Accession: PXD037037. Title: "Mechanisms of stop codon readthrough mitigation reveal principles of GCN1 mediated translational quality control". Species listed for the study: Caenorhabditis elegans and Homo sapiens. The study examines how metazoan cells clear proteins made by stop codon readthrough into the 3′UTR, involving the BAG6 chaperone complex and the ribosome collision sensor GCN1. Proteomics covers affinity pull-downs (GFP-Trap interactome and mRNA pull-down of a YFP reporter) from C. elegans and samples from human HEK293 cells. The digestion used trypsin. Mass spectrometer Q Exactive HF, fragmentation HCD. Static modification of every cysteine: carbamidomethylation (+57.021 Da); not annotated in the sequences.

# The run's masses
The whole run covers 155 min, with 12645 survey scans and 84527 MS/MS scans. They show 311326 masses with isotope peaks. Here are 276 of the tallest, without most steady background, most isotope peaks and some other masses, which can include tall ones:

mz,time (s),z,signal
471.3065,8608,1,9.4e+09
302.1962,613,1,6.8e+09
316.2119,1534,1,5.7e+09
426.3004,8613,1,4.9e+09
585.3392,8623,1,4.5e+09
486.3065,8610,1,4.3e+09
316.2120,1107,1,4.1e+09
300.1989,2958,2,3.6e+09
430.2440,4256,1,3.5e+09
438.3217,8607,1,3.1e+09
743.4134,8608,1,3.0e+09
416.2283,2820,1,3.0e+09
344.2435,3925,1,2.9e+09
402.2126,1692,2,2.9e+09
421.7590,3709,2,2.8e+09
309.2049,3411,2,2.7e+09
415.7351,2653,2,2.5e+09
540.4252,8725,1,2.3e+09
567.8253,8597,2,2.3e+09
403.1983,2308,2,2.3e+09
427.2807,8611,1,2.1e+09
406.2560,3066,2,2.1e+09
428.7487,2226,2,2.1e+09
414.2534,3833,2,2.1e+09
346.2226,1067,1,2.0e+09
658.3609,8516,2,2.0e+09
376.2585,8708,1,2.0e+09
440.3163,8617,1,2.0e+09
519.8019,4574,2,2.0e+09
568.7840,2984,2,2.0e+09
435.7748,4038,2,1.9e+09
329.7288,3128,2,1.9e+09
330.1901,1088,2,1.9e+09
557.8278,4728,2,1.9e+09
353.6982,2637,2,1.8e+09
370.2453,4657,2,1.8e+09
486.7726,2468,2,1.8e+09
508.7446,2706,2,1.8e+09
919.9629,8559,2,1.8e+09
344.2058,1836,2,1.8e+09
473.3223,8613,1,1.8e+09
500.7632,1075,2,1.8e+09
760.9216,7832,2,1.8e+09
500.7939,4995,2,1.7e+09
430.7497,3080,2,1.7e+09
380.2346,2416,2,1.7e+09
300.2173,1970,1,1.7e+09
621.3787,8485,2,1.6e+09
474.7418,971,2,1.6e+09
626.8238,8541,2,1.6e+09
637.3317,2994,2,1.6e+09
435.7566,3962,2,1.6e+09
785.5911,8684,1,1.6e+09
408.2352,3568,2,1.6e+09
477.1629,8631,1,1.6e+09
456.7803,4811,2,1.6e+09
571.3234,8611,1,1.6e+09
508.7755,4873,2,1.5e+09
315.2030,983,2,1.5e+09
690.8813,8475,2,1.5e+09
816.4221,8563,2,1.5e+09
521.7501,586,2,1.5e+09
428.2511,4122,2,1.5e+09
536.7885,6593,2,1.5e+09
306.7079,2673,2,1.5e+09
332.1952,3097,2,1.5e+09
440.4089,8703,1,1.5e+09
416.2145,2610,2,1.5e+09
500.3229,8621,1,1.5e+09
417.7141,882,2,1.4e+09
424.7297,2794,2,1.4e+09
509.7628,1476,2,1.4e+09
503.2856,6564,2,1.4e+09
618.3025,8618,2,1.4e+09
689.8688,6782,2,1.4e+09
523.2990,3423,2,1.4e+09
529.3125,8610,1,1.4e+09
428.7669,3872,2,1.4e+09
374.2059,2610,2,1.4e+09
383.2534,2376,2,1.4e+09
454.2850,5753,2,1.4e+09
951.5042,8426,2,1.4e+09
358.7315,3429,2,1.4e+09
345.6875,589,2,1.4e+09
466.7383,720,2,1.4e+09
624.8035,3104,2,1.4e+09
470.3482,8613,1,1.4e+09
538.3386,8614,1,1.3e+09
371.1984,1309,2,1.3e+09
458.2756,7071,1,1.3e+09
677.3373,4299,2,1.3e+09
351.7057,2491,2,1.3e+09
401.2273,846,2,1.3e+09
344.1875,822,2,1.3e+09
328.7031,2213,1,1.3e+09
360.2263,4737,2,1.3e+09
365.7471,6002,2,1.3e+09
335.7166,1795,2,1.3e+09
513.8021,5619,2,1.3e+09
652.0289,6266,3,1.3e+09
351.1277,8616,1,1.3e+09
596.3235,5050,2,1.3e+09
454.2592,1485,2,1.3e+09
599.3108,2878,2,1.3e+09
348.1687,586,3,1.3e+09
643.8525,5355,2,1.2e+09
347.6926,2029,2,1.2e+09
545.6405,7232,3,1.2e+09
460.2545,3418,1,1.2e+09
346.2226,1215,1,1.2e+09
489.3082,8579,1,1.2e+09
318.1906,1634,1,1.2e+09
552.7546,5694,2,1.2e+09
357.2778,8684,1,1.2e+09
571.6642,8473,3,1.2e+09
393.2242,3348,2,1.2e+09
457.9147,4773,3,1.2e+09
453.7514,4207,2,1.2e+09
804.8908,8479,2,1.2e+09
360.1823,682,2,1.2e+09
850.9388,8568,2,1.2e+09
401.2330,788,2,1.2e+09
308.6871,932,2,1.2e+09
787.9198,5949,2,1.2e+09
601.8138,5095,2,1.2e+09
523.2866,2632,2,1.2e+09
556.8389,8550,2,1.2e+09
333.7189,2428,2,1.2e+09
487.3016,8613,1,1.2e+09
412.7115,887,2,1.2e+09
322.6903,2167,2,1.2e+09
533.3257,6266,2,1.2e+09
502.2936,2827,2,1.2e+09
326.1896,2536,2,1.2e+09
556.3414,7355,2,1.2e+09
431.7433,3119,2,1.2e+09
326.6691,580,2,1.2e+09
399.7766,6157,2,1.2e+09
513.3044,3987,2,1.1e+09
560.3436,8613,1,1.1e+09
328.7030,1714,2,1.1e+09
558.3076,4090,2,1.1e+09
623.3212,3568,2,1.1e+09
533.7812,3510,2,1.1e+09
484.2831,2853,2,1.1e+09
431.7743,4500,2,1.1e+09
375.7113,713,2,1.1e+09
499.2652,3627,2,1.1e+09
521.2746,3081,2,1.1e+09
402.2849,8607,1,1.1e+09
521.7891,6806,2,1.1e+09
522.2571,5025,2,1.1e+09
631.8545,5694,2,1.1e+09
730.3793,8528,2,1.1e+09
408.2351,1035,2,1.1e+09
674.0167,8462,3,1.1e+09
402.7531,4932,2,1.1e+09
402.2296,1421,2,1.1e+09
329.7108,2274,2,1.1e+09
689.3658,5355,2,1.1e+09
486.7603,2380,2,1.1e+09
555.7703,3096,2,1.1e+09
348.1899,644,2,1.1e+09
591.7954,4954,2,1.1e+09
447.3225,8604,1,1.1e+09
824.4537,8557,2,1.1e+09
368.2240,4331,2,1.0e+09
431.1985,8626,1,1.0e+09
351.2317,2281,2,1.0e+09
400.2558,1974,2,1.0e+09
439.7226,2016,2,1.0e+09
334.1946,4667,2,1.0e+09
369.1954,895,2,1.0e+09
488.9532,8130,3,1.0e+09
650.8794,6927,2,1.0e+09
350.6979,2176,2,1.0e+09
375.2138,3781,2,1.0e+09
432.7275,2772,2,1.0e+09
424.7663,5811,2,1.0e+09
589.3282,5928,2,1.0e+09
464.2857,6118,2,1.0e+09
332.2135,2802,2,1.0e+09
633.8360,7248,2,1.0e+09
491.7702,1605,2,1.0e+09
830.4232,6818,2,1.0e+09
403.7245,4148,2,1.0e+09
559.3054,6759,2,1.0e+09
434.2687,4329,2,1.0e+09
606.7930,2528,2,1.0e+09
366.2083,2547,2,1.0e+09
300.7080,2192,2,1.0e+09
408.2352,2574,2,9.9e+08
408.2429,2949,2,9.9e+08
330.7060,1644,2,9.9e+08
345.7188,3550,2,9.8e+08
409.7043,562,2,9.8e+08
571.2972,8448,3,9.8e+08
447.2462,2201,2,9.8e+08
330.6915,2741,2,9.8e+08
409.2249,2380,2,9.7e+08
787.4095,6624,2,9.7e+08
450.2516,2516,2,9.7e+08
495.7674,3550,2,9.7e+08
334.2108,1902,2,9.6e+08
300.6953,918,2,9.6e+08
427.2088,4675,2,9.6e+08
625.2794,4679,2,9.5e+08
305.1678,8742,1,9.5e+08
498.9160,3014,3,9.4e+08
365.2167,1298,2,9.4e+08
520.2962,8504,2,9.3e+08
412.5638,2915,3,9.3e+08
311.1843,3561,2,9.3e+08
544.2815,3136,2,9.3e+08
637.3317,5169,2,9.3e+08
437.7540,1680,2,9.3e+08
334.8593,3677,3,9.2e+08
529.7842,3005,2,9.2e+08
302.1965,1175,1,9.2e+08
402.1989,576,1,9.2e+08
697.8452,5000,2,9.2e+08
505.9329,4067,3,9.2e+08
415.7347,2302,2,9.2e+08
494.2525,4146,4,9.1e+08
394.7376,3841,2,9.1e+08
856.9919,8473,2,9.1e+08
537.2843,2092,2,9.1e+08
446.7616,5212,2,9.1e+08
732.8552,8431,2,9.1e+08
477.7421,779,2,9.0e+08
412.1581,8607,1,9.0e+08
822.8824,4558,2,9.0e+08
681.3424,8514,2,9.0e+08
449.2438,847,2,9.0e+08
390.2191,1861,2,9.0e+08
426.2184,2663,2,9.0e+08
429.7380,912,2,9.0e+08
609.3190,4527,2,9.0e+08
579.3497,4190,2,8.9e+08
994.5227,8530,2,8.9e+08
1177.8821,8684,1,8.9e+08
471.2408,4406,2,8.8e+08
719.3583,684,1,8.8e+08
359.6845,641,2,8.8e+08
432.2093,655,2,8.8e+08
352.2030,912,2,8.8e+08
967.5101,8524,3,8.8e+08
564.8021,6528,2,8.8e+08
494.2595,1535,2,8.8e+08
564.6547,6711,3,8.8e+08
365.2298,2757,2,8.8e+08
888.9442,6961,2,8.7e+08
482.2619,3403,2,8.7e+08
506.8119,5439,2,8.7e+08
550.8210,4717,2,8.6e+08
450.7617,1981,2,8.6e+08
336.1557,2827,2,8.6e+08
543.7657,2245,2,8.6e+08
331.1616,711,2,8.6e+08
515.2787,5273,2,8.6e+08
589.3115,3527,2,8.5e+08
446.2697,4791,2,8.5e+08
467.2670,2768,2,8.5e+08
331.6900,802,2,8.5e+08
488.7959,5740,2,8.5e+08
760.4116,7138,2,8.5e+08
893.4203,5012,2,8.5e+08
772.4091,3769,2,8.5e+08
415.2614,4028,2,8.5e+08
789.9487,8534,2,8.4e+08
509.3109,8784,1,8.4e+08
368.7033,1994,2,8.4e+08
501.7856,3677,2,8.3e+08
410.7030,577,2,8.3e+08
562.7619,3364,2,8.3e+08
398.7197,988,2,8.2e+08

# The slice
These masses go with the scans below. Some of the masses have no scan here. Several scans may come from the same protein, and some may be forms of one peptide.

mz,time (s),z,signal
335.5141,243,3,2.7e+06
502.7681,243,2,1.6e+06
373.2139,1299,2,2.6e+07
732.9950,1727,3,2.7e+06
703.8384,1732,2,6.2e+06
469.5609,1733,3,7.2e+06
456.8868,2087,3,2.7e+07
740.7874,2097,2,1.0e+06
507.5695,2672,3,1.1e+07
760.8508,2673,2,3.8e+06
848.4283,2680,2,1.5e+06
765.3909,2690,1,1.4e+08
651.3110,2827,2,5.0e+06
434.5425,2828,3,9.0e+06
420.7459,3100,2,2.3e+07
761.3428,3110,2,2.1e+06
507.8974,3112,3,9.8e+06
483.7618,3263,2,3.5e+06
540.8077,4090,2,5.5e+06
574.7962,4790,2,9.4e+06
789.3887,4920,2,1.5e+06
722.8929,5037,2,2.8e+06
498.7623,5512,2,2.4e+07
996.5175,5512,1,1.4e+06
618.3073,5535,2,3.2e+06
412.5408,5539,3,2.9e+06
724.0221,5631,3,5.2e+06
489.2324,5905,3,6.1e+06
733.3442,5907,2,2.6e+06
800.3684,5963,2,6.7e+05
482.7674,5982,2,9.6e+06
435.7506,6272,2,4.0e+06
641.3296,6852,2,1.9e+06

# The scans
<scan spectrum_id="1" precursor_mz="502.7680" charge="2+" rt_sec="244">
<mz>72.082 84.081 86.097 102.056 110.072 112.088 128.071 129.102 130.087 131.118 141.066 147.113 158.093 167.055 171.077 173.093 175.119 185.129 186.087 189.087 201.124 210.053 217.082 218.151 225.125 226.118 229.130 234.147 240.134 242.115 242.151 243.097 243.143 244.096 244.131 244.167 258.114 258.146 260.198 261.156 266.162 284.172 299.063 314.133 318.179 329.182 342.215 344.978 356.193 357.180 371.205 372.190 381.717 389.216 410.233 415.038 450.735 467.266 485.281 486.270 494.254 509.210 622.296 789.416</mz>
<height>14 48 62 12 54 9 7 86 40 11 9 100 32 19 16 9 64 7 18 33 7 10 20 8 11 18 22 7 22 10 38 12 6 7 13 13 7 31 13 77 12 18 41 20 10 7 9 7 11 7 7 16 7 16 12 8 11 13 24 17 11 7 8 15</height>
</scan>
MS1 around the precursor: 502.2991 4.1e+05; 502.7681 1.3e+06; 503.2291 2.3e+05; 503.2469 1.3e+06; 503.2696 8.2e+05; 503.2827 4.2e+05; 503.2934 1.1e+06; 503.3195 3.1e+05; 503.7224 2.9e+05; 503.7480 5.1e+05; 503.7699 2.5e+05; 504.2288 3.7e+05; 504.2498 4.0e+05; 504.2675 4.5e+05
Assigned peaks:
y1 +K: 147.113
y2 +H: 284.172
y6²⁺: 381.717
b2 +NA: 186.087
b5 +GHE: 509.210
b6 +I: 622.296
y1-H2O: 129.102
y1-NH3: 130.087
y2-H2O: 266.162
a2: 158.093
p-NH3²⁺: 494.254
imm(V): 72.082
imm(K-NH3): 84.081
imm(L/I): 86.097
imm(E): 102.056
imm(H): 110.072
Proposed peptide: NAGHEIVHK, 0.99
From: Glycine cleavage system P protein (gldc-1, Q21962)

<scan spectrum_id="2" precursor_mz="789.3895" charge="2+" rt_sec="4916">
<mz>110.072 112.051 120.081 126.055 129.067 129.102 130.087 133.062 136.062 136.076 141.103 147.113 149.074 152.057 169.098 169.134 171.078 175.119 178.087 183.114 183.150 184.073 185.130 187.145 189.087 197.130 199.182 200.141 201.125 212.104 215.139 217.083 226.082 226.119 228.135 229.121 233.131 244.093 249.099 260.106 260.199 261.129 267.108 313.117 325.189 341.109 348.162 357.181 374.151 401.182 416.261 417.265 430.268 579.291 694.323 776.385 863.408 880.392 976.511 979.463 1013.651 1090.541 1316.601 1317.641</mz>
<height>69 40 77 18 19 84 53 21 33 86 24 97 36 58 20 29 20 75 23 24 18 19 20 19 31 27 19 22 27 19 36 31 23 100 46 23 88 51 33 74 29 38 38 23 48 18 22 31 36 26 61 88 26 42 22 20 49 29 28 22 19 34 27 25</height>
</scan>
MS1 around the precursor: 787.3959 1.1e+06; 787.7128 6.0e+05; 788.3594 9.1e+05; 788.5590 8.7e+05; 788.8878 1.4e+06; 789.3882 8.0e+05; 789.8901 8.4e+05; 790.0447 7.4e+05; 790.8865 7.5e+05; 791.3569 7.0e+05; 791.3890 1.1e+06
Assigned peaks:
y1 +K: 147.113
y2 +L: 260.199
y7: 776.385
y8 +S: 863.408
y9 +L: 976.511
y10 +N: 1090.541
y12 +NL: 1317.641
b2 +MQ: 260.106
b3 +N: 374.151
y1-H2O: 129.102
y1-NH3: 130.087
Proposed peptide: MQNLNLSAENSDLK as its M+1 isotope, 0.99
From: Transmembrane protein (CELE_F22E5.9, O16705)

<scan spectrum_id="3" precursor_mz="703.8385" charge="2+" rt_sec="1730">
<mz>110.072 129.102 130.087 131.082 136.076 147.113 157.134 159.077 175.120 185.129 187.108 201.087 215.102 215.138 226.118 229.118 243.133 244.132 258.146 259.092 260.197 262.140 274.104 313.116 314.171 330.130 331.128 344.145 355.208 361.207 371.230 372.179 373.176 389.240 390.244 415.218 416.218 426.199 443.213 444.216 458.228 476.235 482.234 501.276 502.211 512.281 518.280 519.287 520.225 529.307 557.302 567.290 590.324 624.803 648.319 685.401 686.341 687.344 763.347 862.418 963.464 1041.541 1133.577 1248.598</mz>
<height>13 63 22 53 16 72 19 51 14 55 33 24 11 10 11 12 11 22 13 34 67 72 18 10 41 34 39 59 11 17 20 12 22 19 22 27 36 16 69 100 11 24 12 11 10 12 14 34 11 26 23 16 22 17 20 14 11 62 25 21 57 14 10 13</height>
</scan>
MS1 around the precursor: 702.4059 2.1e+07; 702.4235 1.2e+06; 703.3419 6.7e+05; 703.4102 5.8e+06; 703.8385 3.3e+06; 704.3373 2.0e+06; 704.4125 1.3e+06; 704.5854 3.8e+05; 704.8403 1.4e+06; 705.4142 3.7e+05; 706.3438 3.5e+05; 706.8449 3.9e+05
Assigned peaks:
y1 +K: 147.113
y2 +D: 262.140
y4 +EE: 520.225
y5 +K: 648.319
y6 +D: 763.347
y7 +V: 862.418
y8 +T: 963.464
y8²⁺: 482.234
y10 +GL: 1133.577
y10²⁺: 567.290
y11 +D: 1248.598
y11²⁺: 624.803
b2 +SA: 159.077
b3 +D: 274.104
b4 +G: 331.128
y1-H2O: 129.102
y1-NH3: 130.087
y2-H2O: 244.132
y3-H2O: 373.176
y4-H2O: 502.211
b4-H2O: 313.116
b5-H2O: 426.199
a2: 131.082
int VD-CO: 187.108
int VD: 215.102
int LT: 215.138
int KE: 258.146
int EE: 259.092
int GLTV: 371.230
Proposed peptide: SADGLTVDKEEDK, 0.99
From: Short/branched chain specific acyl-CoA dehydrogenase, mitochondrial (acdh-1, H2KZG6)

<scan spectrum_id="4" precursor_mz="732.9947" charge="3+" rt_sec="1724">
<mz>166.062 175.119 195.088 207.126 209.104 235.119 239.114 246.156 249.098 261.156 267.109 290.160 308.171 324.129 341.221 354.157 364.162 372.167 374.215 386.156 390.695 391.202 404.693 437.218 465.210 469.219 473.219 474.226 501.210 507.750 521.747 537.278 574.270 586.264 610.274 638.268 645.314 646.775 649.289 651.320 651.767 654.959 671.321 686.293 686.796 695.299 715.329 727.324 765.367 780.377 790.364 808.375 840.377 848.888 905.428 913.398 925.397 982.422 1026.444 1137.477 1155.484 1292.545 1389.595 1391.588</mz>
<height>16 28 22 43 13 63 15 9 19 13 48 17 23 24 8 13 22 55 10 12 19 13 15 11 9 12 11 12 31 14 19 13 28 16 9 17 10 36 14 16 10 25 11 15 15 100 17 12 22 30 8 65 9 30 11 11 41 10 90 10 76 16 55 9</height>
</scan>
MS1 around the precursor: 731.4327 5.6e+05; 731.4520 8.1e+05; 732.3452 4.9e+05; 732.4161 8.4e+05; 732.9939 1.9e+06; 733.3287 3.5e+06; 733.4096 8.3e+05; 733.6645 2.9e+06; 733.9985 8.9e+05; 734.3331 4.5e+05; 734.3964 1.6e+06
Assigned peaks:
y1 +R: 175.119
y2 +A: 246.156
y3 +Q: 374.215
y4 +Y: 537.278
y5 +N: 651.320
y6 +N: 765.367
y7 +C: 925.397
y8 +T: 1026.444
y9 +E: 1155.484
y10 +H: 1292.545
y10²⁺: 646.775
y11 +P: 1389.595
y14²⁺ +HGI: 848.888
y15²⁺ +E: 913.398
y16³⁺ +H: 654.959
b3 +YAH: 372.167
b4 +E: 501.210
b5 +H: 638.268
b7 +GI: 808.375
b7²⁺: 404.693
b8 +P: 905.428
b9²⁺ +H: 521.747
b10²⁺ +E: 586.264
y9-H2O: 1137.477
y11-H2O²⁺: 686.293
y11-NH3²⁺: 686.796
y14-NH3²⁺: 840.377
b3-H2O: 354.157
b7-H2O: 790.364
a5: 610.274
a7: 780.377
p-NH3³⁺: 727.324
int HG: 195.088
int PH-CO: 207.126
int AH: 209.104
int PH: 235.119
int HE-CO: 239.114
int HE-H2O: 249.098
int HE: 267.109
int HGI: 308.171
int EHG: 324.129
int PHE: 364.162
int EHGI: 437.218
int PHET: 465.210
Proposed peptide: YAHEHGIPHETCNNYQAR, 0.99
From: Cathepsin Z-1 (cpz-1, G5EGP8)

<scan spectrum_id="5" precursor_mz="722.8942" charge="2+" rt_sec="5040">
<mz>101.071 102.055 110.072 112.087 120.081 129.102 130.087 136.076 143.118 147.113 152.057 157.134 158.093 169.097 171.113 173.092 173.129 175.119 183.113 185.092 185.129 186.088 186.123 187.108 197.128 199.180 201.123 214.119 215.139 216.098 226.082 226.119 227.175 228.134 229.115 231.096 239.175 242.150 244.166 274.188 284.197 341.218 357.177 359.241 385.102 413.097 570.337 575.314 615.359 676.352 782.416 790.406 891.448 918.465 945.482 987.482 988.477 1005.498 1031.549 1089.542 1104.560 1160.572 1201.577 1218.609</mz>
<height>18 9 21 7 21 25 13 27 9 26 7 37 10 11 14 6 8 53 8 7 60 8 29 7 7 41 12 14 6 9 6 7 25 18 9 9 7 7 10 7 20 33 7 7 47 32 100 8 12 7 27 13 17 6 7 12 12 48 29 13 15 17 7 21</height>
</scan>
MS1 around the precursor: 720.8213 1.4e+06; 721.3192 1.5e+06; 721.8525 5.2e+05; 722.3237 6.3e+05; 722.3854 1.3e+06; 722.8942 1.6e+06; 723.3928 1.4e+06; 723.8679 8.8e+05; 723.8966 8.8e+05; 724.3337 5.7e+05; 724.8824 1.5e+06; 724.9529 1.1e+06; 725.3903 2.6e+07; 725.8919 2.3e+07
Assigned peaks:
y1 +R: 175.119
y3 +AL: 359.241
y5 +SE: 575.314
y7 +NT: 790.406
y8 +T: 891.448
y9 +N: 1005.498
y10 +V: 1104.560
y11 +N: 1218.609
b2 +LL: 227.175
b3 +N: 341.218
y1-NH3: 158.093
y9-H2O: 987.482
y9-NH3: 988.477
y11-NH3: 1201.577
a2: 199.180
imm(E): 102.055
imm(R-NH3): 112.087
Proposed peptide: LLNVNTNTSEALR, 0.99
From: GPI inositol-deacylase (CELE_F17H10.1, G5ECN2)

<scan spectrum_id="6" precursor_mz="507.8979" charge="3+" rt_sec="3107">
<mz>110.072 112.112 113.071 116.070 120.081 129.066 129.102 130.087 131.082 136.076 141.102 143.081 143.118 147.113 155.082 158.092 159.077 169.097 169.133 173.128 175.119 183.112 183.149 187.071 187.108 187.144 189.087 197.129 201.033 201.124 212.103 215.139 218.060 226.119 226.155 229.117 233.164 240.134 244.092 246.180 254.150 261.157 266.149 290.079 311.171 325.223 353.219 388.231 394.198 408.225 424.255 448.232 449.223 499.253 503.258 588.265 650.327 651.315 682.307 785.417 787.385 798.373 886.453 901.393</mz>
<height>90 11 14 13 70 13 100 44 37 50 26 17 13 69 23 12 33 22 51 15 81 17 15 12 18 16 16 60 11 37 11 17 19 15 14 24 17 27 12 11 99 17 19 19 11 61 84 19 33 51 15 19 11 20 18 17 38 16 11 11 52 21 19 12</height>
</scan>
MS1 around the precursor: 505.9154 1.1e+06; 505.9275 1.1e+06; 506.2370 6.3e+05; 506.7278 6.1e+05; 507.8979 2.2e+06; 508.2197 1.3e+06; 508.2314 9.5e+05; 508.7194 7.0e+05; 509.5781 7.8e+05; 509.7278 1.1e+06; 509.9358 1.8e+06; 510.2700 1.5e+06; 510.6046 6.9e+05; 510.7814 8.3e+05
Assigned peaks:
y1 +R: 175.119
y3 +NV: 388.231
y4 +D: 503.258
y5 +F: 650.327
y6 +H: 787.385
y6²⁺: 394.198
y7 +V: 886.453
y9²⁺ +CQ[+0.9840]: 588.265
y11²⁺ +ST: 682.307
b2 +AS: 159.077
y1-NH3: 158.092
a2: 131.082
imm(H): 110.072
imm(F): 120.081
Proposed peptide: ASSTCQ[+0.9840]VHFDNVR, 0.98
From: Short/branched chain specific acyl-CoA dehydrogenase, mitochondrial (acdh-1, H2KZG6)

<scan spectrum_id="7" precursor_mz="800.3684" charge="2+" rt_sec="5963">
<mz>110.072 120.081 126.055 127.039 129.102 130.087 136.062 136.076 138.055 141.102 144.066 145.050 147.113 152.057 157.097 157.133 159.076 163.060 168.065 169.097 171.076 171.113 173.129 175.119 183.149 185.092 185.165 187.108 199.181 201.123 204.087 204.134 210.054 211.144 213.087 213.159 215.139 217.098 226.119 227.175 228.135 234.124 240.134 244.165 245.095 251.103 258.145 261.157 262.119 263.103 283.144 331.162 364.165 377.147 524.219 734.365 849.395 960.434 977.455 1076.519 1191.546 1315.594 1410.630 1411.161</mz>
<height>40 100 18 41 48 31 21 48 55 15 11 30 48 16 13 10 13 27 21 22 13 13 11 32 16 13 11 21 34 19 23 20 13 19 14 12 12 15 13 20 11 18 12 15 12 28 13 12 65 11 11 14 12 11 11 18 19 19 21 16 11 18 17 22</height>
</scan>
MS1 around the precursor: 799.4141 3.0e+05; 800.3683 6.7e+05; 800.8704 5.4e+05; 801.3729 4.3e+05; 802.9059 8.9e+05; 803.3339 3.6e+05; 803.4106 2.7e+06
Assigned peaks:
y1 +K: 147.113
y7: 734.365
y8 +D: 849.395
y9 +Q: 977.455
y10 +V: 1076.519
y11 +D: 1191.546
b2 +FN: 262.119
b4 +FD: 524.219
y1-H2O: 129.102
y1-NH3: 130.087
y9-NH3: 960.434
b2-NH3: 245.095
a2: 234.124
int SGL-H2O: 240.134
int SGL: 258.145
int NFD: 377.147
imm(F): 120.081
Proposed peptide: FNFDVQDSDQSGLK, 0.99
From: Very Early Transcript (vet-2, O61775)

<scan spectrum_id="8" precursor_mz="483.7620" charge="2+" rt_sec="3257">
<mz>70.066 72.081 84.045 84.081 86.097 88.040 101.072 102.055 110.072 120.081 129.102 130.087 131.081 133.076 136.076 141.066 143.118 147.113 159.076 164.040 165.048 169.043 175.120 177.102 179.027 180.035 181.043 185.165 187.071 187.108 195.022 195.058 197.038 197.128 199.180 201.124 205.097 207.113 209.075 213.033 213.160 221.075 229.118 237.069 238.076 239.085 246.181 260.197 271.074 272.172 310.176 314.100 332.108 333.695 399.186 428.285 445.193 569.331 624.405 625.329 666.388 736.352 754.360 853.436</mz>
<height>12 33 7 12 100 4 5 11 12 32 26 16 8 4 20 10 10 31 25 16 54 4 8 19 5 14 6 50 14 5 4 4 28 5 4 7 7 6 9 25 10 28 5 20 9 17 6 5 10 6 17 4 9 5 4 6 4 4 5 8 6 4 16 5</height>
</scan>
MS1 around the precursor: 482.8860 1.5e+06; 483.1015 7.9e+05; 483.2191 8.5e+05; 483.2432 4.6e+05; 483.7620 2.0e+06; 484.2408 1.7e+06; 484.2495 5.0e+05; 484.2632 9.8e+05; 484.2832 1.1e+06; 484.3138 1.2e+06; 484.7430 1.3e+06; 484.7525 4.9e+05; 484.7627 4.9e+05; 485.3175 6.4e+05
Assigned peaks:
y1 +K: 147.113
y2 +Y: 310.176
y6: 754.360
y7 +V: 853.436
b2 +LV: 213.160
y1-H2O: 129.102
y1-NH3: 130.087
y6-H2O: 736.352
a2: 185.165
int ESD-H2O: 314.100
int ESD: 332.108
int ESDI: 445.193
imm(V): 72.081
imm(E-H2O): 84.045
imm(K-NH3): 84.081
imm(L/I): 86.097
imm(D): 88.040
imm(E): 102.055
imm(Y): 136.076
Proposed peptide: LVESDIYK, 0.80; alternatively another sequence or form, 0.20
From: Protein pat-12 (pat-12, Q95QA6), if the peptide is right

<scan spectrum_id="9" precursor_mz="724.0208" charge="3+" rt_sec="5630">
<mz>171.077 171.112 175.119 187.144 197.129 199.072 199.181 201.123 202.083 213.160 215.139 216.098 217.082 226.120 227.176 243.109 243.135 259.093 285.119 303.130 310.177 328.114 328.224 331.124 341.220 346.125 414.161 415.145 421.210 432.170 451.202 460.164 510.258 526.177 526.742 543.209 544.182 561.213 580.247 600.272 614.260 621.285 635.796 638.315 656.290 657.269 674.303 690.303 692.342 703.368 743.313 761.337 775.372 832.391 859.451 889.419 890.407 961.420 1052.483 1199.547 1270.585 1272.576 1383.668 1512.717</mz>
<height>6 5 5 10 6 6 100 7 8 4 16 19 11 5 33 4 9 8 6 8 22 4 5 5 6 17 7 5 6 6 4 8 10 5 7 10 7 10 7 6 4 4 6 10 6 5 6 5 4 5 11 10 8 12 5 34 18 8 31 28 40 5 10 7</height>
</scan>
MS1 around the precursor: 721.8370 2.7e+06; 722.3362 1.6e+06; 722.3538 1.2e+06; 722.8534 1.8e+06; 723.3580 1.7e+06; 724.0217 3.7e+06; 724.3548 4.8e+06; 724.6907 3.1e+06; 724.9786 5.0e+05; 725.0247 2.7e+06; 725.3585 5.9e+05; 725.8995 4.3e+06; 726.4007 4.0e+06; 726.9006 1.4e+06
Assigned peaks:
y2 +YK: 310.177
y4 +AE: 510.258
y5 +Q: 638.315
y6 +H: 775.372
y7 +G: 832.391
y8 +G: 889.419
y9 +Y: 1052.483
y9²⁺: 526.742
y10 +F: 1199.547
y10²⁺: 600.272
y11 +A: 1270.585
y11²⁺: 635.796
y12 +I: 1383.668
y12²⁺: 692.342
y13 +E: 1512.717
b2 +II: 227.176
b3 +T: 328.224
y3-H2O: 421.210
y5-NH3: 621.285
a2: 199.181
int IT-CO: 187.144
int IT-H2O: 197.129
int SE-H2O: 199.072
int NS: 202.083
int IT: 215.139
int TN: 216.098
int SE: 217.082
int EI: 243.135
int EE: 259.093
int TNS-H2O: 285.119
int TNS: 303.130
int SEE-H2O: 328.114
int NSE: 331.124
int SEE: 346.125
int TNSE: 432.170
int NSEE: 460.164
Proposed peptide: IITNSEEIAFYGGHQAEYK, 0.99
From: ABC transporter domain-containing protein (pmp-4, O45730)

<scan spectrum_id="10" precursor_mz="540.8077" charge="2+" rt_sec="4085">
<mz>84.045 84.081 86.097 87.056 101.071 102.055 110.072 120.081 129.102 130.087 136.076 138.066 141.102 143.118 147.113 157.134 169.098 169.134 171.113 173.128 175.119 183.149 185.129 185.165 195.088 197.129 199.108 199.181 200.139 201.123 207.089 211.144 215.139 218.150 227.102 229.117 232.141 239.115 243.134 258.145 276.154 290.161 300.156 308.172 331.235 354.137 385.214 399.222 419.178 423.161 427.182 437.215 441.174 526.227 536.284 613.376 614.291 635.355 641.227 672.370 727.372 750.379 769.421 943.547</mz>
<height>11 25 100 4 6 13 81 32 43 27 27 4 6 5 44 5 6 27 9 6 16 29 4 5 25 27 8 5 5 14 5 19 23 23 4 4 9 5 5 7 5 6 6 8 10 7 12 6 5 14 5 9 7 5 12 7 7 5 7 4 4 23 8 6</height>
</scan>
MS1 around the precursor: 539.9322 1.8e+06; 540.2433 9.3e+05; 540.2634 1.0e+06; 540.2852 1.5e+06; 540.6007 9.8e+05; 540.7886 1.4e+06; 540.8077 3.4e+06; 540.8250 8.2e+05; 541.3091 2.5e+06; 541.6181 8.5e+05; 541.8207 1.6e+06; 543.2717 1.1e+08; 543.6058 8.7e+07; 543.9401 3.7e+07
Assigned peaks:
y1 +K: 147.113
y2 +A: 218.150
y3 +I: 331.235
y9: 943.547
b2 +HG: 195.088
b3 +I: 308.172
b4 +E: 437.215
b5 +V: 536.284
b6 +V: 635.355
b7 +D: 750.379
y1-H2O: 129.102
y1-NH3: 130.087
y2-H2O: 200.139
y2-NH3: 201.123
b3-H2O: 290.161
int GI-CO: 143.118
int IA-CO: 157.134
int GI: 171.113
int IA: 185.129
int IE-CO: 215.139
int EV: 229.117
int IE: 243.134
int GIE: 300.156
int GIEV: 399.222
imm(E-H2O): 84.045
imm(K-NH3): 84.081
imm(L/I): 86.097
imm(E): 102.055
imm(H): 110.072
Proposed peptide: HGIEVVDIAK, 0.99
From: Glycine cleavage system P protein (gldc-1, Q21962)

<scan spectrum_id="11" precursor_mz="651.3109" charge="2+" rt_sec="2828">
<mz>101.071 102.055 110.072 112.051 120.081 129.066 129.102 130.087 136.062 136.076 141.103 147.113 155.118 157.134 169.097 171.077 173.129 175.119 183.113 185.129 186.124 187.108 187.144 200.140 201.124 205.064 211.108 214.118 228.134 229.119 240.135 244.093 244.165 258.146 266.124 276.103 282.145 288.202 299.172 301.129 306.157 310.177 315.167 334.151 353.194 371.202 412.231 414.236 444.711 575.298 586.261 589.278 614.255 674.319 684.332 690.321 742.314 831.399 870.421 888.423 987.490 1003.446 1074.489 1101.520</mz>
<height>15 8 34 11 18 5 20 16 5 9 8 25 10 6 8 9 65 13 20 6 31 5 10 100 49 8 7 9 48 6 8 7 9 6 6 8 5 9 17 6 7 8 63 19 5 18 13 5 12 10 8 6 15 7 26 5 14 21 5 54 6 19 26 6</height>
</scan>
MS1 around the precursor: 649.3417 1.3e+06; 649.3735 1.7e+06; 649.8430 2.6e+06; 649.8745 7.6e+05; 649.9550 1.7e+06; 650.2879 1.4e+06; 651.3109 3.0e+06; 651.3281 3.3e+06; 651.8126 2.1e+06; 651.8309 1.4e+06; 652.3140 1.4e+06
Assigned peaks:
y1 +K: 147.113
y3 +HS: 371.202
y6 +PSE: 684.332
y7 +F: 831.399
y9 +GD: 1003.446
y10 +A: 1074.489
b2 +NL: 228.134
b3 +A: 299.172
y1-H2O: 129.102
y1-NH3: 130.087
y3-H2O: 353.194
y6-NH3²⁺: 334.151
b2-NH3: 211.108
b3-NH3: 282.145
a2: 200.140
int AGD: 244.093
imm(E): 102.055
imm(H): 110.072
imm(F): 120.081
Proposed peptide: NLAGDFPSEHSK, 0.85; alternatively NLADGFPSEHSK, 0.10
From: Protein pat-12 (pat-12, Q95QA6)

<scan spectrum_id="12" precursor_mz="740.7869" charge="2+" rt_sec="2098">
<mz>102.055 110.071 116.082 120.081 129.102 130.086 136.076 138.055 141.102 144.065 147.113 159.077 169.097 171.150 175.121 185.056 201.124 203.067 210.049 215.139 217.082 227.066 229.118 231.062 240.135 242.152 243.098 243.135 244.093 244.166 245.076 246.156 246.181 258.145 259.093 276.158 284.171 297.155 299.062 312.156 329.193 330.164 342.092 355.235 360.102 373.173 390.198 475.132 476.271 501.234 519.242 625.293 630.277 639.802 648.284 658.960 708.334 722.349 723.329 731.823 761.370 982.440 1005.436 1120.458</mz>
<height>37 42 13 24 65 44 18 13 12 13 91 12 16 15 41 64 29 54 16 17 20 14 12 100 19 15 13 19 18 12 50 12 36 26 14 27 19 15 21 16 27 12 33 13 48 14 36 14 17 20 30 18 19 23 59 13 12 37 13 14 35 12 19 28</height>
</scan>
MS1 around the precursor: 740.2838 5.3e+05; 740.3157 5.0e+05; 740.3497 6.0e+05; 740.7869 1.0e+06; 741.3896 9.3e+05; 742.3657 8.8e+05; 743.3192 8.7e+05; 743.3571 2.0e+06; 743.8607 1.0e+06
Assigned peaks:
y1 +K: 147.113
y2 +E: 276.158
y3 +N: 390.198
y4 +E: 519.242
y5 +E: 648.284
y6 +I: 761.370
y8 +DE: 1005.436
y9 +D: 1120.458
b2 +DD: 231.062
b3 +E: 360.102
b4 +D: 475.132
y1-H2O: 129.102
y1-NH3: 130.086
y2-H2O: 258.145
y3-NH3: 373.173
y4-H2O: 501.234
y5-H2O: 630.277
b3-H2O: 342.092
a2: 203.067
int EI-CO: 215.139
int DE-CO: 217.082
int DE-H2O: 227.066
int EI: 243.135
int EN: 244.093
int DE: 245.076
int EE: 259.093
imm(E): 102.055
Proposed peptide: DDEDDEIEENEK as its M+1 isotope, 0.99
From: Paired amphipathic helix protein sin-3 (sin-3, A5JYW9)

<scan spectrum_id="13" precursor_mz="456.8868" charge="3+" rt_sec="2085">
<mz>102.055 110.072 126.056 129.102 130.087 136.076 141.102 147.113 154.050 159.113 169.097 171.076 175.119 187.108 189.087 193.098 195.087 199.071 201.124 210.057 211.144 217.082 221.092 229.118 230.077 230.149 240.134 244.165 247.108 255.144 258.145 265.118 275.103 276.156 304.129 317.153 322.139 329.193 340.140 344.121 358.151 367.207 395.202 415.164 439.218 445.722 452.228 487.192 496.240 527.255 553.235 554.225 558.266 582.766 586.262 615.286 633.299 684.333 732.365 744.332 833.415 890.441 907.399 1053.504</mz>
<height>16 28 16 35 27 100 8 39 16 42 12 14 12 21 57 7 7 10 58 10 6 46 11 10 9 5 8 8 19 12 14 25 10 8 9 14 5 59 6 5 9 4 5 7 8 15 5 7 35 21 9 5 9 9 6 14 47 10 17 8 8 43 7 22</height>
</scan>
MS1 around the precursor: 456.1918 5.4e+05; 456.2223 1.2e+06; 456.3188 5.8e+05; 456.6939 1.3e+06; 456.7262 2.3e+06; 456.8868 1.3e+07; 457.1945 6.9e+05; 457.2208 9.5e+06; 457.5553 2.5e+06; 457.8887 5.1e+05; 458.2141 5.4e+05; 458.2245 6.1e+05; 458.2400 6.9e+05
Assigned peaks:
y1 +K: 147.113
y2 +E: 276.156
y3 +Y: 439.218
y4 +G: 496.240
y5 +H: 633.299
y5²⁺: 317.153
y6 +V: 732.365
y7 +T: 833.415
y8 +G: 890.441
y8²⁺: 445.722
y9 +Y: 1053.504
y9²⁺: 527.255
b2 +VS: 187.108
y1-H2O: 129.102
y1-NH3: 130.087
y2-H2O: 258.145
y5-H2O: 615.286
y10-H2O²⁺: 582.766
b2-H2O: 169.097
a2: 159.113
int SE-CO: 189.087
int YG-CO: 193.098
int HG: 195.087
int SE-H2O: 199.071
int TV: 201.124
int SE: 217.082
int YG: 221.092
int YGT-H2O: 304.129
int YGT: 322.139
int HGY: 358.151
int GTVH: 395.202
int HGYE: 487.192
imm(E): 102.055
imm(H): 110.072
imm(Y): 136.076
Proposed peptide: VSEYGTVHGYEK, 0.99
From: Cathepsin Z-1 (cpz-1, G5EGP8)

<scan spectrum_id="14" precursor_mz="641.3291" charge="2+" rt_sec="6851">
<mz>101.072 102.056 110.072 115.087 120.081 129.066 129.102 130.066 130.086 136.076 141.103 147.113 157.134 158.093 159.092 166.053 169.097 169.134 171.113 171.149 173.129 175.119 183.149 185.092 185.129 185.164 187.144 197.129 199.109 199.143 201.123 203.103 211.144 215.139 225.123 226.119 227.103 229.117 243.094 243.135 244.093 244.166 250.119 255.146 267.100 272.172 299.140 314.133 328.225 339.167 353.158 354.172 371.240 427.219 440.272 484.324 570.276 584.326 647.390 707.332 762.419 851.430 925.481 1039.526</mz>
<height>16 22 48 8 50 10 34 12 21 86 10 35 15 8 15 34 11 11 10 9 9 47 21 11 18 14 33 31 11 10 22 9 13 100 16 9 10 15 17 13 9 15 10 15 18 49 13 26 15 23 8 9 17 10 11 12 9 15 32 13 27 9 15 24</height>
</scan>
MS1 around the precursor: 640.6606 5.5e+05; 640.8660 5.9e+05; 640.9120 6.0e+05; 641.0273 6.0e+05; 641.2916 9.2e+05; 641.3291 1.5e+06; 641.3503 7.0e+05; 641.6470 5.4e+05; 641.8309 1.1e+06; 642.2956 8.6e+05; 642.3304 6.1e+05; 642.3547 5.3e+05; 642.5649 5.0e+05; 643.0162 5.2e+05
Assigned peaks:
y1 +R: 175.119
y2 +P: 272.172
y3 +V: 371.240
y4 +L: 484.324
y5 +Y: 647.390
y6 +D: 762.419
y7 +Y: 925.481
y8 +N: 1039.526
b2 +EL: 243.135
y1-NH3: 158.093
y2-NH3: 255.146
b2-H2O: 225.123
b3-H2O: 339.167
a1: 102.056
a2: 215.139
imm(Y): 136.076
Proposed peptide: ELNYDYLVPR, 0.99
From: Peptidase M23 (CELE_E02H9.3, H2KZK8)

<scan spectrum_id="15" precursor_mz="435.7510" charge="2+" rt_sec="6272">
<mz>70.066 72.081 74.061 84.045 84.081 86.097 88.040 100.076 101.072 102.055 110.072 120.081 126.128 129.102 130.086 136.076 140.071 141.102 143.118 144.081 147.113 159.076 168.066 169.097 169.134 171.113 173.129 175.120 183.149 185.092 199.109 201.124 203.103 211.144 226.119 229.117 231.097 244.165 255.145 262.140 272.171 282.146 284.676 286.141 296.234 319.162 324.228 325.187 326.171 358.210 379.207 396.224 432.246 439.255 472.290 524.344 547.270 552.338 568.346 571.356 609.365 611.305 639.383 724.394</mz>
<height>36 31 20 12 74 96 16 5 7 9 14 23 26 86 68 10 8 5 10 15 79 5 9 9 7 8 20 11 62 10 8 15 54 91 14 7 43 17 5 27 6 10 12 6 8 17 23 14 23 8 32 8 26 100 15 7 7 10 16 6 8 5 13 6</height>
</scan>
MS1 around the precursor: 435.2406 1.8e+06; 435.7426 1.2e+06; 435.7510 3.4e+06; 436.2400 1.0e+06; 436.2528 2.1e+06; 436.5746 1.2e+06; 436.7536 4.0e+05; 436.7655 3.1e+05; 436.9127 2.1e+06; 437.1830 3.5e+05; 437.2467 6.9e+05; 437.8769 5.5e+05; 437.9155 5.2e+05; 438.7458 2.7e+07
Assigned peaks:
y1 +K: 147.113
y2 +D: 262.140
y4 +AV: 432.246
y7²⁺ +PVE: 379.207
b2 +IP: 211.144
b4 +VE: 439.255
b6 +AV: 609.365
b7 +D: 724.394
y1-H2O: 129.102
y1-NH3: 130.086
a2: 183.149
int AV-CO: 143.118
int AV: 171.113
int VE-CO: 201.124
int VE: 229.117
int AVD: 286.141
int PVE: 326.171
int PVEAVD: 611.305
imm(P): 70.066
imm(V): 72.081
imm(E-H2O): 84.045
imm(K-NH3): 84.081
imm(L/I): 86.097
imm(D): 88.040
imm(E): 102.055
Proposed peptide: IPVEAVDK, 0.90
From: Protocadherin alpha-7 (PCDHA7, Q9UN72, Homo sapiens) (or a close relative)

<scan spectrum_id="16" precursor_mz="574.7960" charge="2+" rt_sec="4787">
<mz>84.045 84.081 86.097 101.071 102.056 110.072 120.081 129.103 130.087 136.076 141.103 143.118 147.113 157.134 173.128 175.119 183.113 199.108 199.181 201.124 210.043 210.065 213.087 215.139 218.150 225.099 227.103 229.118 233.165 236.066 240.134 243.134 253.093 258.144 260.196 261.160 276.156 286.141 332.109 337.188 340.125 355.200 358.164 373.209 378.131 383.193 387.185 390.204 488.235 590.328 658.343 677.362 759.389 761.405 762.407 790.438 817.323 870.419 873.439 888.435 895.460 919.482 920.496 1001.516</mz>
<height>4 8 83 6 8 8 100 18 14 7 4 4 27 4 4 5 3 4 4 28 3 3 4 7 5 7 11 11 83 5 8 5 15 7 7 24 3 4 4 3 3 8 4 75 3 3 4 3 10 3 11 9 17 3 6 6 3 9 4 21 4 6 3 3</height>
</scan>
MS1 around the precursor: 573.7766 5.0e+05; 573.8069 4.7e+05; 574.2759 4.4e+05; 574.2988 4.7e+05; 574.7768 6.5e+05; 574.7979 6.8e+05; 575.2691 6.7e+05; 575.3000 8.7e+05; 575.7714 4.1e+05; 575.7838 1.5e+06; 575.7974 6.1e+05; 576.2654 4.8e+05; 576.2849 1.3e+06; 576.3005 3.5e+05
Assigned peaks:
y1 +K: 147.113
y2 +E: 276.156
y3 +P: 373.209
y4 +D: 488.235
y6 +GI: 658.343
y7 +T: 759.389
y8 +E: 888.435
y9 +L: 1001.516
b2 +FL: 261.160
b3 +E: 390.204
b8: 873.439
y1-H2O: 129.103
y1-NH3: 130.087
y2-H2O: 258.144
y3-H2O: 355.200
y8-H2O: 870.419
a2: 233.165
int PE-CO: 199.108
int ID-CO: 201.124
int DP: 213.087
int LE-CO: 215.139
int PE: 227.103
int ID: 229.118
int LE: 243.134
int GID: 286.141
int GIDP: 383.193
int TGID: 387.185
imm(E-H2O): 84.045
imm(K-NH3): 84.081
imm(L/I): 86.097
imm(E): 102.056
imm(F): 120.081
Proposed peptide: FLETGIDPEK, 0.99
From: ABC transporter domain-containing protein (pmp-4, O45730)

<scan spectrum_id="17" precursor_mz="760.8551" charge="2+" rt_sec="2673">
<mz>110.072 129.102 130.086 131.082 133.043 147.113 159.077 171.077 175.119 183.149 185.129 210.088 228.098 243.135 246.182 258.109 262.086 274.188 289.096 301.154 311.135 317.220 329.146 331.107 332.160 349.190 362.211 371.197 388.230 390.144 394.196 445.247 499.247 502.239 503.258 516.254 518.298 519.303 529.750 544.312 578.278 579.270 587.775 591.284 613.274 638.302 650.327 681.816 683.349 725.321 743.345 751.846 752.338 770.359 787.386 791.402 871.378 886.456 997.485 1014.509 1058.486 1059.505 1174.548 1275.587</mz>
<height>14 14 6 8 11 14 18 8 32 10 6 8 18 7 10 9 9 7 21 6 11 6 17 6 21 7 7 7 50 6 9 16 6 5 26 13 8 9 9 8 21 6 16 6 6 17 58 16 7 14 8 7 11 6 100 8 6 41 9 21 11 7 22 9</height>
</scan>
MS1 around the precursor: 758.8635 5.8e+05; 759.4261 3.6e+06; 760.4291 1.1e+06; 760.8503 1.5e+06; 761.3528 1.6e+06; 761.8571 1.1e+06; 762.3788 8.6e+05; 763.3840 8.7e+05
Compared with scan 6, this peptide measures about 0.98 Da lighter. Shared peaks include that scan's b2, y1, y3, y4, y5, y6, y6²⁺ and y7. Shifted by that mass, divided by the ion's charge: that scan's y9²⁺ to 587.775, y11²⁺ to 681.816.
Assigned peaks:
y1 +R: 175.119
y2 +V: 274.188
y3 +N: 388.230
y4 +D: 503.258
y5 +F: 650.327
y6 +H: 787.386
y6²⁺: 394.196
y7 +V: 886.456
y8 +Q: 1014.509
y9 +C: 1174.548
y9²⁺: 587.775
y10 +T: 1275.587
y10²⁺: 638.302
y11²⁺ +S: 681.816
b2 +AS: 159.077
b8: 871.378
y6-NH3: 770.359
y8-NH3: 997.485
y8-NH3²⁺: 499.247
b3-H2O: 228.098
b4-H2O: 329.146
a2: 131.082
p-H2O²⁺: 751.846
p-NH3²⁺: 752.338
int TC: 262.086
int CQ: 289.096
int TCQ: 390.144
imm(H): 110.072
imm(C(cam)): 133.043
Proposed peptide: ASSTCQVHFDNVR, 0.90
From: Short/branched chain specific acyl-CoA dehydrogenase, mitochondrial (acdh-1, H2KZG6)

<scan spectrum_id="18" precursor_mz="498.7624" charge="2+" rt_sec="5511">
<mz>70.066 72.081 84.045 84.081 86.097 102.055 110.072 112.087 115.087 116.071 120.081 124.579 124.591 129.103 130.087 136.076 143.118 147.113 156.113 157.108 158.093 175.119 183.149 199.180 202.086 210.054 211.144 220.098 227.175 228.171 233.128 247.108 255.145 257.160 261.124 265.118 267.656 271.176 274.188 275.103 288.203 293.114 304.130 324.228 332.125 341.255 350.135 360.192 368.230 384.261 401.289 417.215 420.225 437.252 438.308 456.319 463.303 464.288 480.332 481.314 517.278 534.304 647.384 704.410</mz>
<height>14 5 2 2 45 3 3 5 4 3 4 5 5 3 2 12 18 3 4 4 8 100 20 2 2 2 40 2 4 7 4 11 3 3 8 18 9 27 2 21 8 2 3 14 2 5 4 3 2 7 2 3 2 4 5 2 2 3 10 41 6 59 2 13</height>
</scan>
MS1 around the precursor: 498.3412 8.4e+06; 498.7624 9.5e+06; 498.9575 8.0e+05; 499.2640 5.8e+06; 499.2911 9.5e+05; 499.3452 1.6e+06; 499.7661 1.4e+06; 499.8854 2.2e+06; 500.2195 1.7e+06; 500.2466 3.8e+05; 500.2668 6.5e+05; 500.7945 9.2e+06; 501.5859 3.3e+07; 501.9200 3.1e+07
Assigned peaks:
y1 +R: 175.119
y2 +V: 274.188
y3 +Y: 437.252
y4 +P: 534.304
y4²⁺: 267.656
y5 +I: 647.384
y6 +G: 704.410
b2 +EY: 293.114
b3 +G: 350.135
y1-H2O: 157.108
y1-NH3: 158.093
y2-NH3: 257.160
y3-NH3: 420.225
y4-NH3: 517.278
b2-H2O: 275.103
b3-H2O: 332.125
a1: 102.055
a2: 265.118
int IP-CO: 183.149
int IP: 211.144
int PY-CO: 233.128
int PY: 261.124
int PYV: 360.192
imm(P): 70.066
imm(V): 72.081
imm(E-H2O): 84.045
imm(L/I): 86.097
imm(R-NH3): 112.087
imm(Y): 136.076
Proposed peptide: EYGIPYVR, 0.99
From: Short/branched chain specific acyl-CoA dehydrogenase, mitochondrial (acdh-1, H2KZG6)

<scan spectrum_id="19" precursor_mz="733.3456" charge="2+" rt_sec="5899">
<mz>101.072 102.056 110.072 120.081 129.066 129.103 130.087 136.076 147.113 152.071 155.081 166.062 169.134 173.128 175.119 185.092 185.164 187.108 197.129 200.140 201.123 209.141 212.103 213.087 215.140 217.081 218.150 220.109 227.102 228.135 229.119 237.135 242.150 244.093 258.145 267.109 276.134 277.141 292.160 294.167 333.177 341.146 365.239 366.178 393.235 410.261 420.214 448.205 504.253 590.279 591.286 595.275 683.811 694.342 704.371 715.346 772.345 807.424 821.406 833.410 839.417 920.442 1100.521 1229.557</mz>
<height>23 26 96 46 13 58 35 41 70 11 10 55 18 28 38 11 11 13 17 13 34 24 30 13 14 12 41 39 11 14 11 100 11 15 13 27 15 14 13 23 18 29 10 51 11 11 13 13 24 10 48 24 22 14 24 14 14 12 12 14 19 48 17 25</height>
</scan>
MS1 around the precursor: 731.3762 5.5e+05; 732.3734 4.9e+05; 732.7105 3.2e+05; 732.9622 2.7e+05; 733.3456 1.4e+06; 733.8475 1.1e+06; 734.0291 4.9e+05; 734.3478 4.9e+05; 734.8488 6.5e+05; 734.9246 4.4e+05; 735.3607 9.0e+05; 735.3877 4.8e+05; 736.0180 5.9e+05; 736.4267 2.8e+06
Assigned peaks:
y1 +K: 147.113
y2 +A: 218.150
y3 +D: 333.177
y4 +D: 448.205
y5 +F: 595.275
y6 +V: 694.342
y10: 1229.557
y11²⁺ +H: 683.811
b2 +VH: 237.135
b3 +E: 366.178
b6 +MFQ: 772.345
y1-H2O: 129.103
y1-NH3: 130.087
y2-H2O: 200.140
y2-NH3: 201.123
a2: 209.141
int QV: 228.135
int HE: 267.109
int FQ: 276.134
imm(Q): 101.072
imm(E): 102.056
imm(H): 110.072
imm(F): 120.081
Proposed peptide: VHEMFQVFDDAK, 0.99
From: ABC transporter domain-containing protein (pmp-4, O45730)

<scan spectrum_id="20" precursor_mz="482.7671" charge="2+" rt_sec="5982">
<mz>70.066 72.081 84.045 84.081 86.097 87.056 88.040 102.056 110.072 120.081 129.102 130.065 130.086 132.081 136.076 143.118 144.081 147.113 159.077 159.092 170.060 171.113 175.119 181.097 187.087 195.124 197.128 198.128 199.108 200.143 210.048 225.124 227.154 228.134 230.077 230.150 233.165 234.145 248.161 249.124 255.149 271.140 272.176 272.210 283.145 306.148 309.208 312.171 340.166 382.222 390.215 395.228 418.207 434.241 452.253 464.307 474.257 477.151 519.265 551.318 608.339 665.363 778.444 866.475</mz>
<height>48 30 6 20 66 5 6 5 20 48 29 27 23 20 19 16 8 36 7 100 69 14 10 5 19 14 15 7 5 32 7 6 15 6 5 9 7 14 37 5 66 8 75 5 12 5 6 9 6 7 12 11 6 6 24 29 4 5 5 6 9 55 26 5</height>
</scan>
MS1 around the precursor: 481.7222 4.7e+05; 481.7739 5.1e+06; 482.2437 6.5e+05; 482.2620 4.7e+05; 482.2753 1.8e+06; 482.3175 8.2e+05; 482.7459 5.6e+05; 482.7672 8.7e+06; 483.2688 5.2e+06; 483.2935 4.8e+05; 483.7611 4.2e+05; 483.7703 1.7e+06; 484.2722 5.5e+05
Assigned peaks:
y1 +K: 147.113
y2 +T: 248.161
y3 +F: 395.228
y4 +G: 452.253
y5 +V: 551.318
y6 +G: 608.339
y7 +G: 665.363
y8 +L: 778.444
y1-H2O: 129.102
y1-NH3: 130.086
y2-H2O: 230.150
y4-H2O: 434.241
a2: 272.176
p-NH3²⁺: 474.257
int LG-CO: 143.118
int LG: 171.113
int LGG: 228.134
int FT: 249.124
int GGVG: 271.140
imm(V): 72.081
imm(K-NH3): 84.081
imm(L/I): 86.097
imm(F): 120.081
imm(W): 159.092
Proposed peptide: WLGGVGFTK, 0.99
From: Short/branched chain specific acyl-CoA dehydrogenase, mitochondrial (acdh-1, H2KZG6)

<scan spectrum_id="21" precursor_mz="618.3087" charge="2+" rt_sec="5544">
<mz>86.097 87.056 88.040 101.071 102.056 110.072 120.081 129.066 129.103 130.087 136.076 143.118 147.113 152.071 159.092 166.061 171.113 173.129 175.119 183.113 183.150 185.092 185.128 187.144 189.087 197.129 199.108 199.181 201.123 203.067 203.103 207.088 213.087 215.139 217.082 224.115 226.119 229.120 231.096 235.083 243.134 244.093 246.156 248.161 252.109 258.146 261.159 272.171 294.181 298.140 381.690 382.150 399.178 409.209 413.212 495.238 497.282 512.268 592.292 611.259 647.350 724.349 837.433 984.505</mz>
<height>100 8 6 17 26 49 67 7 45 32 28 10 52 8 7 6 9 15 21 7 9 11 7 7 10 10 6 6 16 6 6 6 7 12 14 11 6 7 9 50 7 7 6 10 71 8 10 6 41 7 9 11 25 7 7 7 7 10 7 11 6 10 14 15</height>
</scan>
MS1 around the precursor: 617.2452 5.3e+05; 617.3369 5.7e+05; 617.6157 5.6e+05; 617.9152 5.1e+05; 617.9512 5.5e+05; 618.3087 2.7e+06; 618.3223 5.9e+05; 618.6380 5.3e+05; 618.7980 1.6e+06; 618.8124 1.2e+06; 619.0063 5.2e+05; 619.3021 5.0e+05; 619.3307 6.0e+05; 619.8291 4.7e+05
Assigned peaks:
y1 +K: 147.113
y2 +F: 294.181
y3 +D: 409.209
y6 +LSD: 724.349
y7 +L: 837.433
y8 +F: 984.505
b2 +NH: 252.109
b3 +F: 399.178
y1-H2O: 129.103
y1-NH3: 130.087
b2-NH3: 235.083
b3-NH3: 382.150
b4-NH3: 495.238
a1: 87.056
a2: 224.115
int LS-CO: 173.129
int LS-H2O: 183.113
int LS: 201.123
int SD: 203.067
int FL: 261.159
imm(L/I): 86.097
imm(D): 88.040
imm(H): 110.072
imm(F): 120.081
Proposed peptide: NHFLLSDDFK, 0.99
From: Conserved Edge Expressed protein (cee-1, Q19824)

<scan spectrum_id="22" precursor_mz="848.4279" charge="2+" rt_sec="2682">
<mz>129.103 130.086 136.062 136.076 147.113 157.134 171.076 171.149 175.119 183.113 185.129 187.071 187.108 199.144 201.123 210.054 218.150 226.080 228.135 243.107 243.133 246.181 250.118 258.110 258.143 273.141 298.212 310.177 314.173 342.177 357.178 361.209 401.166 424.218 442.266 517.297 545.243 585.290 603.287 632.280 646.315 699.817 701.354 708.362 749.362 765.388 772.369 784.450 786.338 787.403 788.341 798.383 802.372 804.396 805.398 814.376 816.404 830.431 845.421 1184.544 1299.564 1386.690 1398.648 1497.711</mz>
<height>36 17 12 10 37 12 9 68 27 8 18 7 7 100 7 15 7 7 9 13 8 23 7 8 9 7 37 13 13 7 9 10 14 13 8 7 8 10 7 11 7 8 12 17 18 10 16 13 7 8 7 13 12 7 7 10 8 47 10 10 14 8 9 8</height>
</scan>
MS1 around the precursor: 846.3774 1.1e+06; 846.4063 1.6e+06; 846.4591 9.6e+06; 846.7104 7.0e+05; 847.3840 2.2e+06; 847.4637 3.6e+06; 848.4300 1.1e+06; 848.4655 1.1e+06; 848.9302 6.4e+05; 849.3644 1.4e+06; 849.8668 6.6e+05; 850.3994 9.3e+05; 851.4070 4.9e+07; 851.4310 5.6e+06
Assigned peaks:
y1 +K: 147.113
y2 +Y: 310.177
y3 +N: 424.218
y6 +GNI: 708.362
y7 +H: 845.421
y10 +SDH: 1184.544
y11 +D: 1299.564
y12 +V: 1398.648
y12²⁺: 699.817
y13 +V: 1497.711
y13²⁺: 749.362
b2 +VV: 199.144
b3 +V: 298.212
b13: 1386.690
y1-H2O: 129.103
y1-NH3: 130.086
a2: 171.149
int NI: 228.135
int VVD: 314.173
int NIN: 342.177
imm(Y): 136.076
Proposed peptide: VVVVDSDHHGNINYK, 0.99
From: Glycine cleavage system P protein (gldc-1, Q21962)

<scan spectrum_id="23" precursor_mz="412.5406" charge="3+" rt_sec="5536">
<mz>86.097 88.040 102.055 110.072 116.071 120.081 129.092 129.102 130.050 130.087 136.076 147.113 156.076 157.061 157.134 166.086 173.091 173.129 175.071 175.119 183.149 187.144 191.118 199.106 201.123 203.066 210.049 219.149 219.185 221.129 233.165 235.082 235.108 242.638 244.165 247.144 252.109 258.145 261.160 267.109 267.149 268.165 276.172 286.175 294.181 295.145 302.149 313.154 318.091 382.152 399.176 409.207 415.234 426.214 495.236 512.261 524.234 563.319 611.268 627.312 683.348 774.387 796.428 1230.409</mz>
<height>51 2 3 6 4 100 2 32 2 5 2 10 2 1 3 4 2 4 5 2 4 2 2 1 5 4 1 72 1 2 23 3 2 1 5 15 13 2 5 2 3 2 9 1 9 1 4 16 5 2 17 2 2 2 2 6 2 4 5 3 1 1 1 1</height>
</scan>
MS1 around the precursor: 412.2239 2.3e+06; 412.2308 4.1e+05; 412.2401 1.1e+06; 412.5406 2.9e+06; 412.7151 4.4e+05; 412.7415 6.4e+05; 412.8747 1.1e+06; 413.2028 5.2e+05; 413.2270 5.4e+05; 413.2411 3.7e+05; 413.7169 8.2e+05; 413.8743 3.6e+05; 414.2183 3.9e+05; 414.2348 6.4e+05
The same neutral mass as scan 21, at another charge and at about the same time. The peaks in common include scan 21's b2, b3, y1, y2 and y3.
Assigned peaks:
y1 +K: 147.113
y2 +F: 294.181
y3 +D: 409.207
y4 +D: 524.234
y5 +S: 611.268
b2 +NH: 252.109
b3 +F: 399.176
b4 +L: 512.261
y1-H2O: 129.102
y1-NH3: 130.087
y2-H2O: 276.172
b2-NH3: 235.082
b3-NH3: 382.152
b4-NH3: 495.236
int LS-CO: 173.129
int SD-CO: 175.071
int LS: 201.123
int SD: 203.066
int FL-CO: 233.165
int FL: 261.160
int SDD: 318.091
imm(L/I): 86.097
imm(D): 88.040
imm(H): 110.072
imm(F): 120.081
Proposed peptide: NHFLLSDDFK, 0.99
From: Conserved Edge Expressed protein (cee-1, Q19824)

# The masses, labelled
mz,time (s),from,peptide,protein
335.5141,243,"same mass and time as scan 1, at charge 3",NAGHEIVHK,gldc-1
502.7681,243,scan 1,NAGHEIVHK,gldc-1
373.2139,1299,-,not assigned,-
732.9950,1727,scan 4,YAHEHGIPHETCNNYQAR,cpz-1
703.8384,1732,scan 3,SADGLTVDKEEDK,acdh-1
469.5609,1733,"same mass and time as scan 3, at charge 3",SADGLTVDKEEDK,acdh-1
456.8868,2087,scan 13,VSEYGTVHGYEK,cpz-1
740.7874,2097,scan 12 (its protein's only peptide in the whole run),DDEDDEIEENEK as its M+1 isotope,sin-3 (rests on one peptide)
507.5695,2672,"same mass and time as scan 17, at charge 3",ASSTCQVHFDNVR,acdh-1
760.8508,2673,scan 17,ASSTCQVHFDNVR,acdh-1
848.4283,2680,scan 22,VVVVDSDHHGNINYK,gldc-1
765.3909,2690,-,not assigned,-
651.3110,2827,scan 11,NLAGDFPSEHSK,pat-12
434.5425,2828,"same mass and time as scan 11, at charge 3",NLAGDFPSEHSK,pat-12
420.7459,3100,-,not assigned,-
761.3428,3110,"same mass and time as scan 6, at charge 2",ASSTCQ[+0.9840]VHFDNVR,acdh-1
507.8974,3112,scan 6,ASSTCQ[+0.9840]VHFDNVR,acdh-1
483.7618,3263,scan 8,LVESDIYK (uncertain),"pat-12, if the peptide is right"
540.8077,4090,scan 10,HGIEVVDIAK,gldc-1
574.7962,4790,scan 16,FLETGIDPEK,pmp-4
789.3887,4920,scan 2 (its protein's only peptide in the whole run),MQNLNLSAENSDLK as its M+1 isotope,Transmembrane protein (O16705) (rests on one peptide)
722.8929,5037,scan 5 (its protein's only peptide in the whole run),LLNVNTNTSEALR,GPI inositol-deacylase (G5ECN2) (rests on one peptide)
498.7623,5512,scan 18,EYGIPYVR,acdh-1
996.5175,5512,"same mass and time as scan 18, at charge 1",EYGIPYVR,acdh-1
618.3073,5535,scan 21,NHFLLSDDFK,cee-1
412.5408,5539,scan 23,NHFLLSDDFK,cee-1
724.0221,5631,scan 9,IITNSEEIAFYGGHQAEYK,pmp-4
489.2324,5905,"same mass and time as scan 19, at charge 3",VHEMFQVFDDAK,pmp-4
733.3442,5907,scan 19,VHEMFQVFDDAK,pmp-4
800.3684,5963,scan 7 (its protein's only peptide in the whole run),FNFDVQDSDQSGLK,vet-2 (rests on one peptide)
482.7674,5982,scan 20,WLGGVGFTK,acdh-1
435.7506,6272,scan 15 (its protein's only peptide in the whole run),IPVEAVDK,PCDHA7 (or a close relative) (rests on one peptide)
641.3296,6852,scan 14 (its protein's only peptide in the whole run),ELNYDYLVPR,Peptidase M23 (H2KZK8) (rests on one peptide)

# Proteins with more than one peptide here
- Scans 1, 10 and 22: 3 peptides of Glycine cleavage system P protein (gldc-1, Q21962). These scans cover residues 396-404, 642-656 and 846-855 of its 979 residues.
- Scans 3, 6, 17, 18 and 20: 4 peptides of Short/branched chain specific acyl-CoA dehydrogenase, mitochondrial (acdh-1, H2KZG6). These scans cover residues 231-243, 248-260, 349-356 and 379-387 of its 427 residues.
- Scans 4 and 13: 2 peptides of Cathepsin Z-1 (cpz-1, G5EGP8). These scans cover residues 147-164 and 193-204 of its 306 residues.
- Scans 9, 16 and 19: 3 peptides of ABC transporter domain-containing protein (pmp-4, O45730). These scans cover residues 7-16, 290-308 and 418-429 of its 734 residues.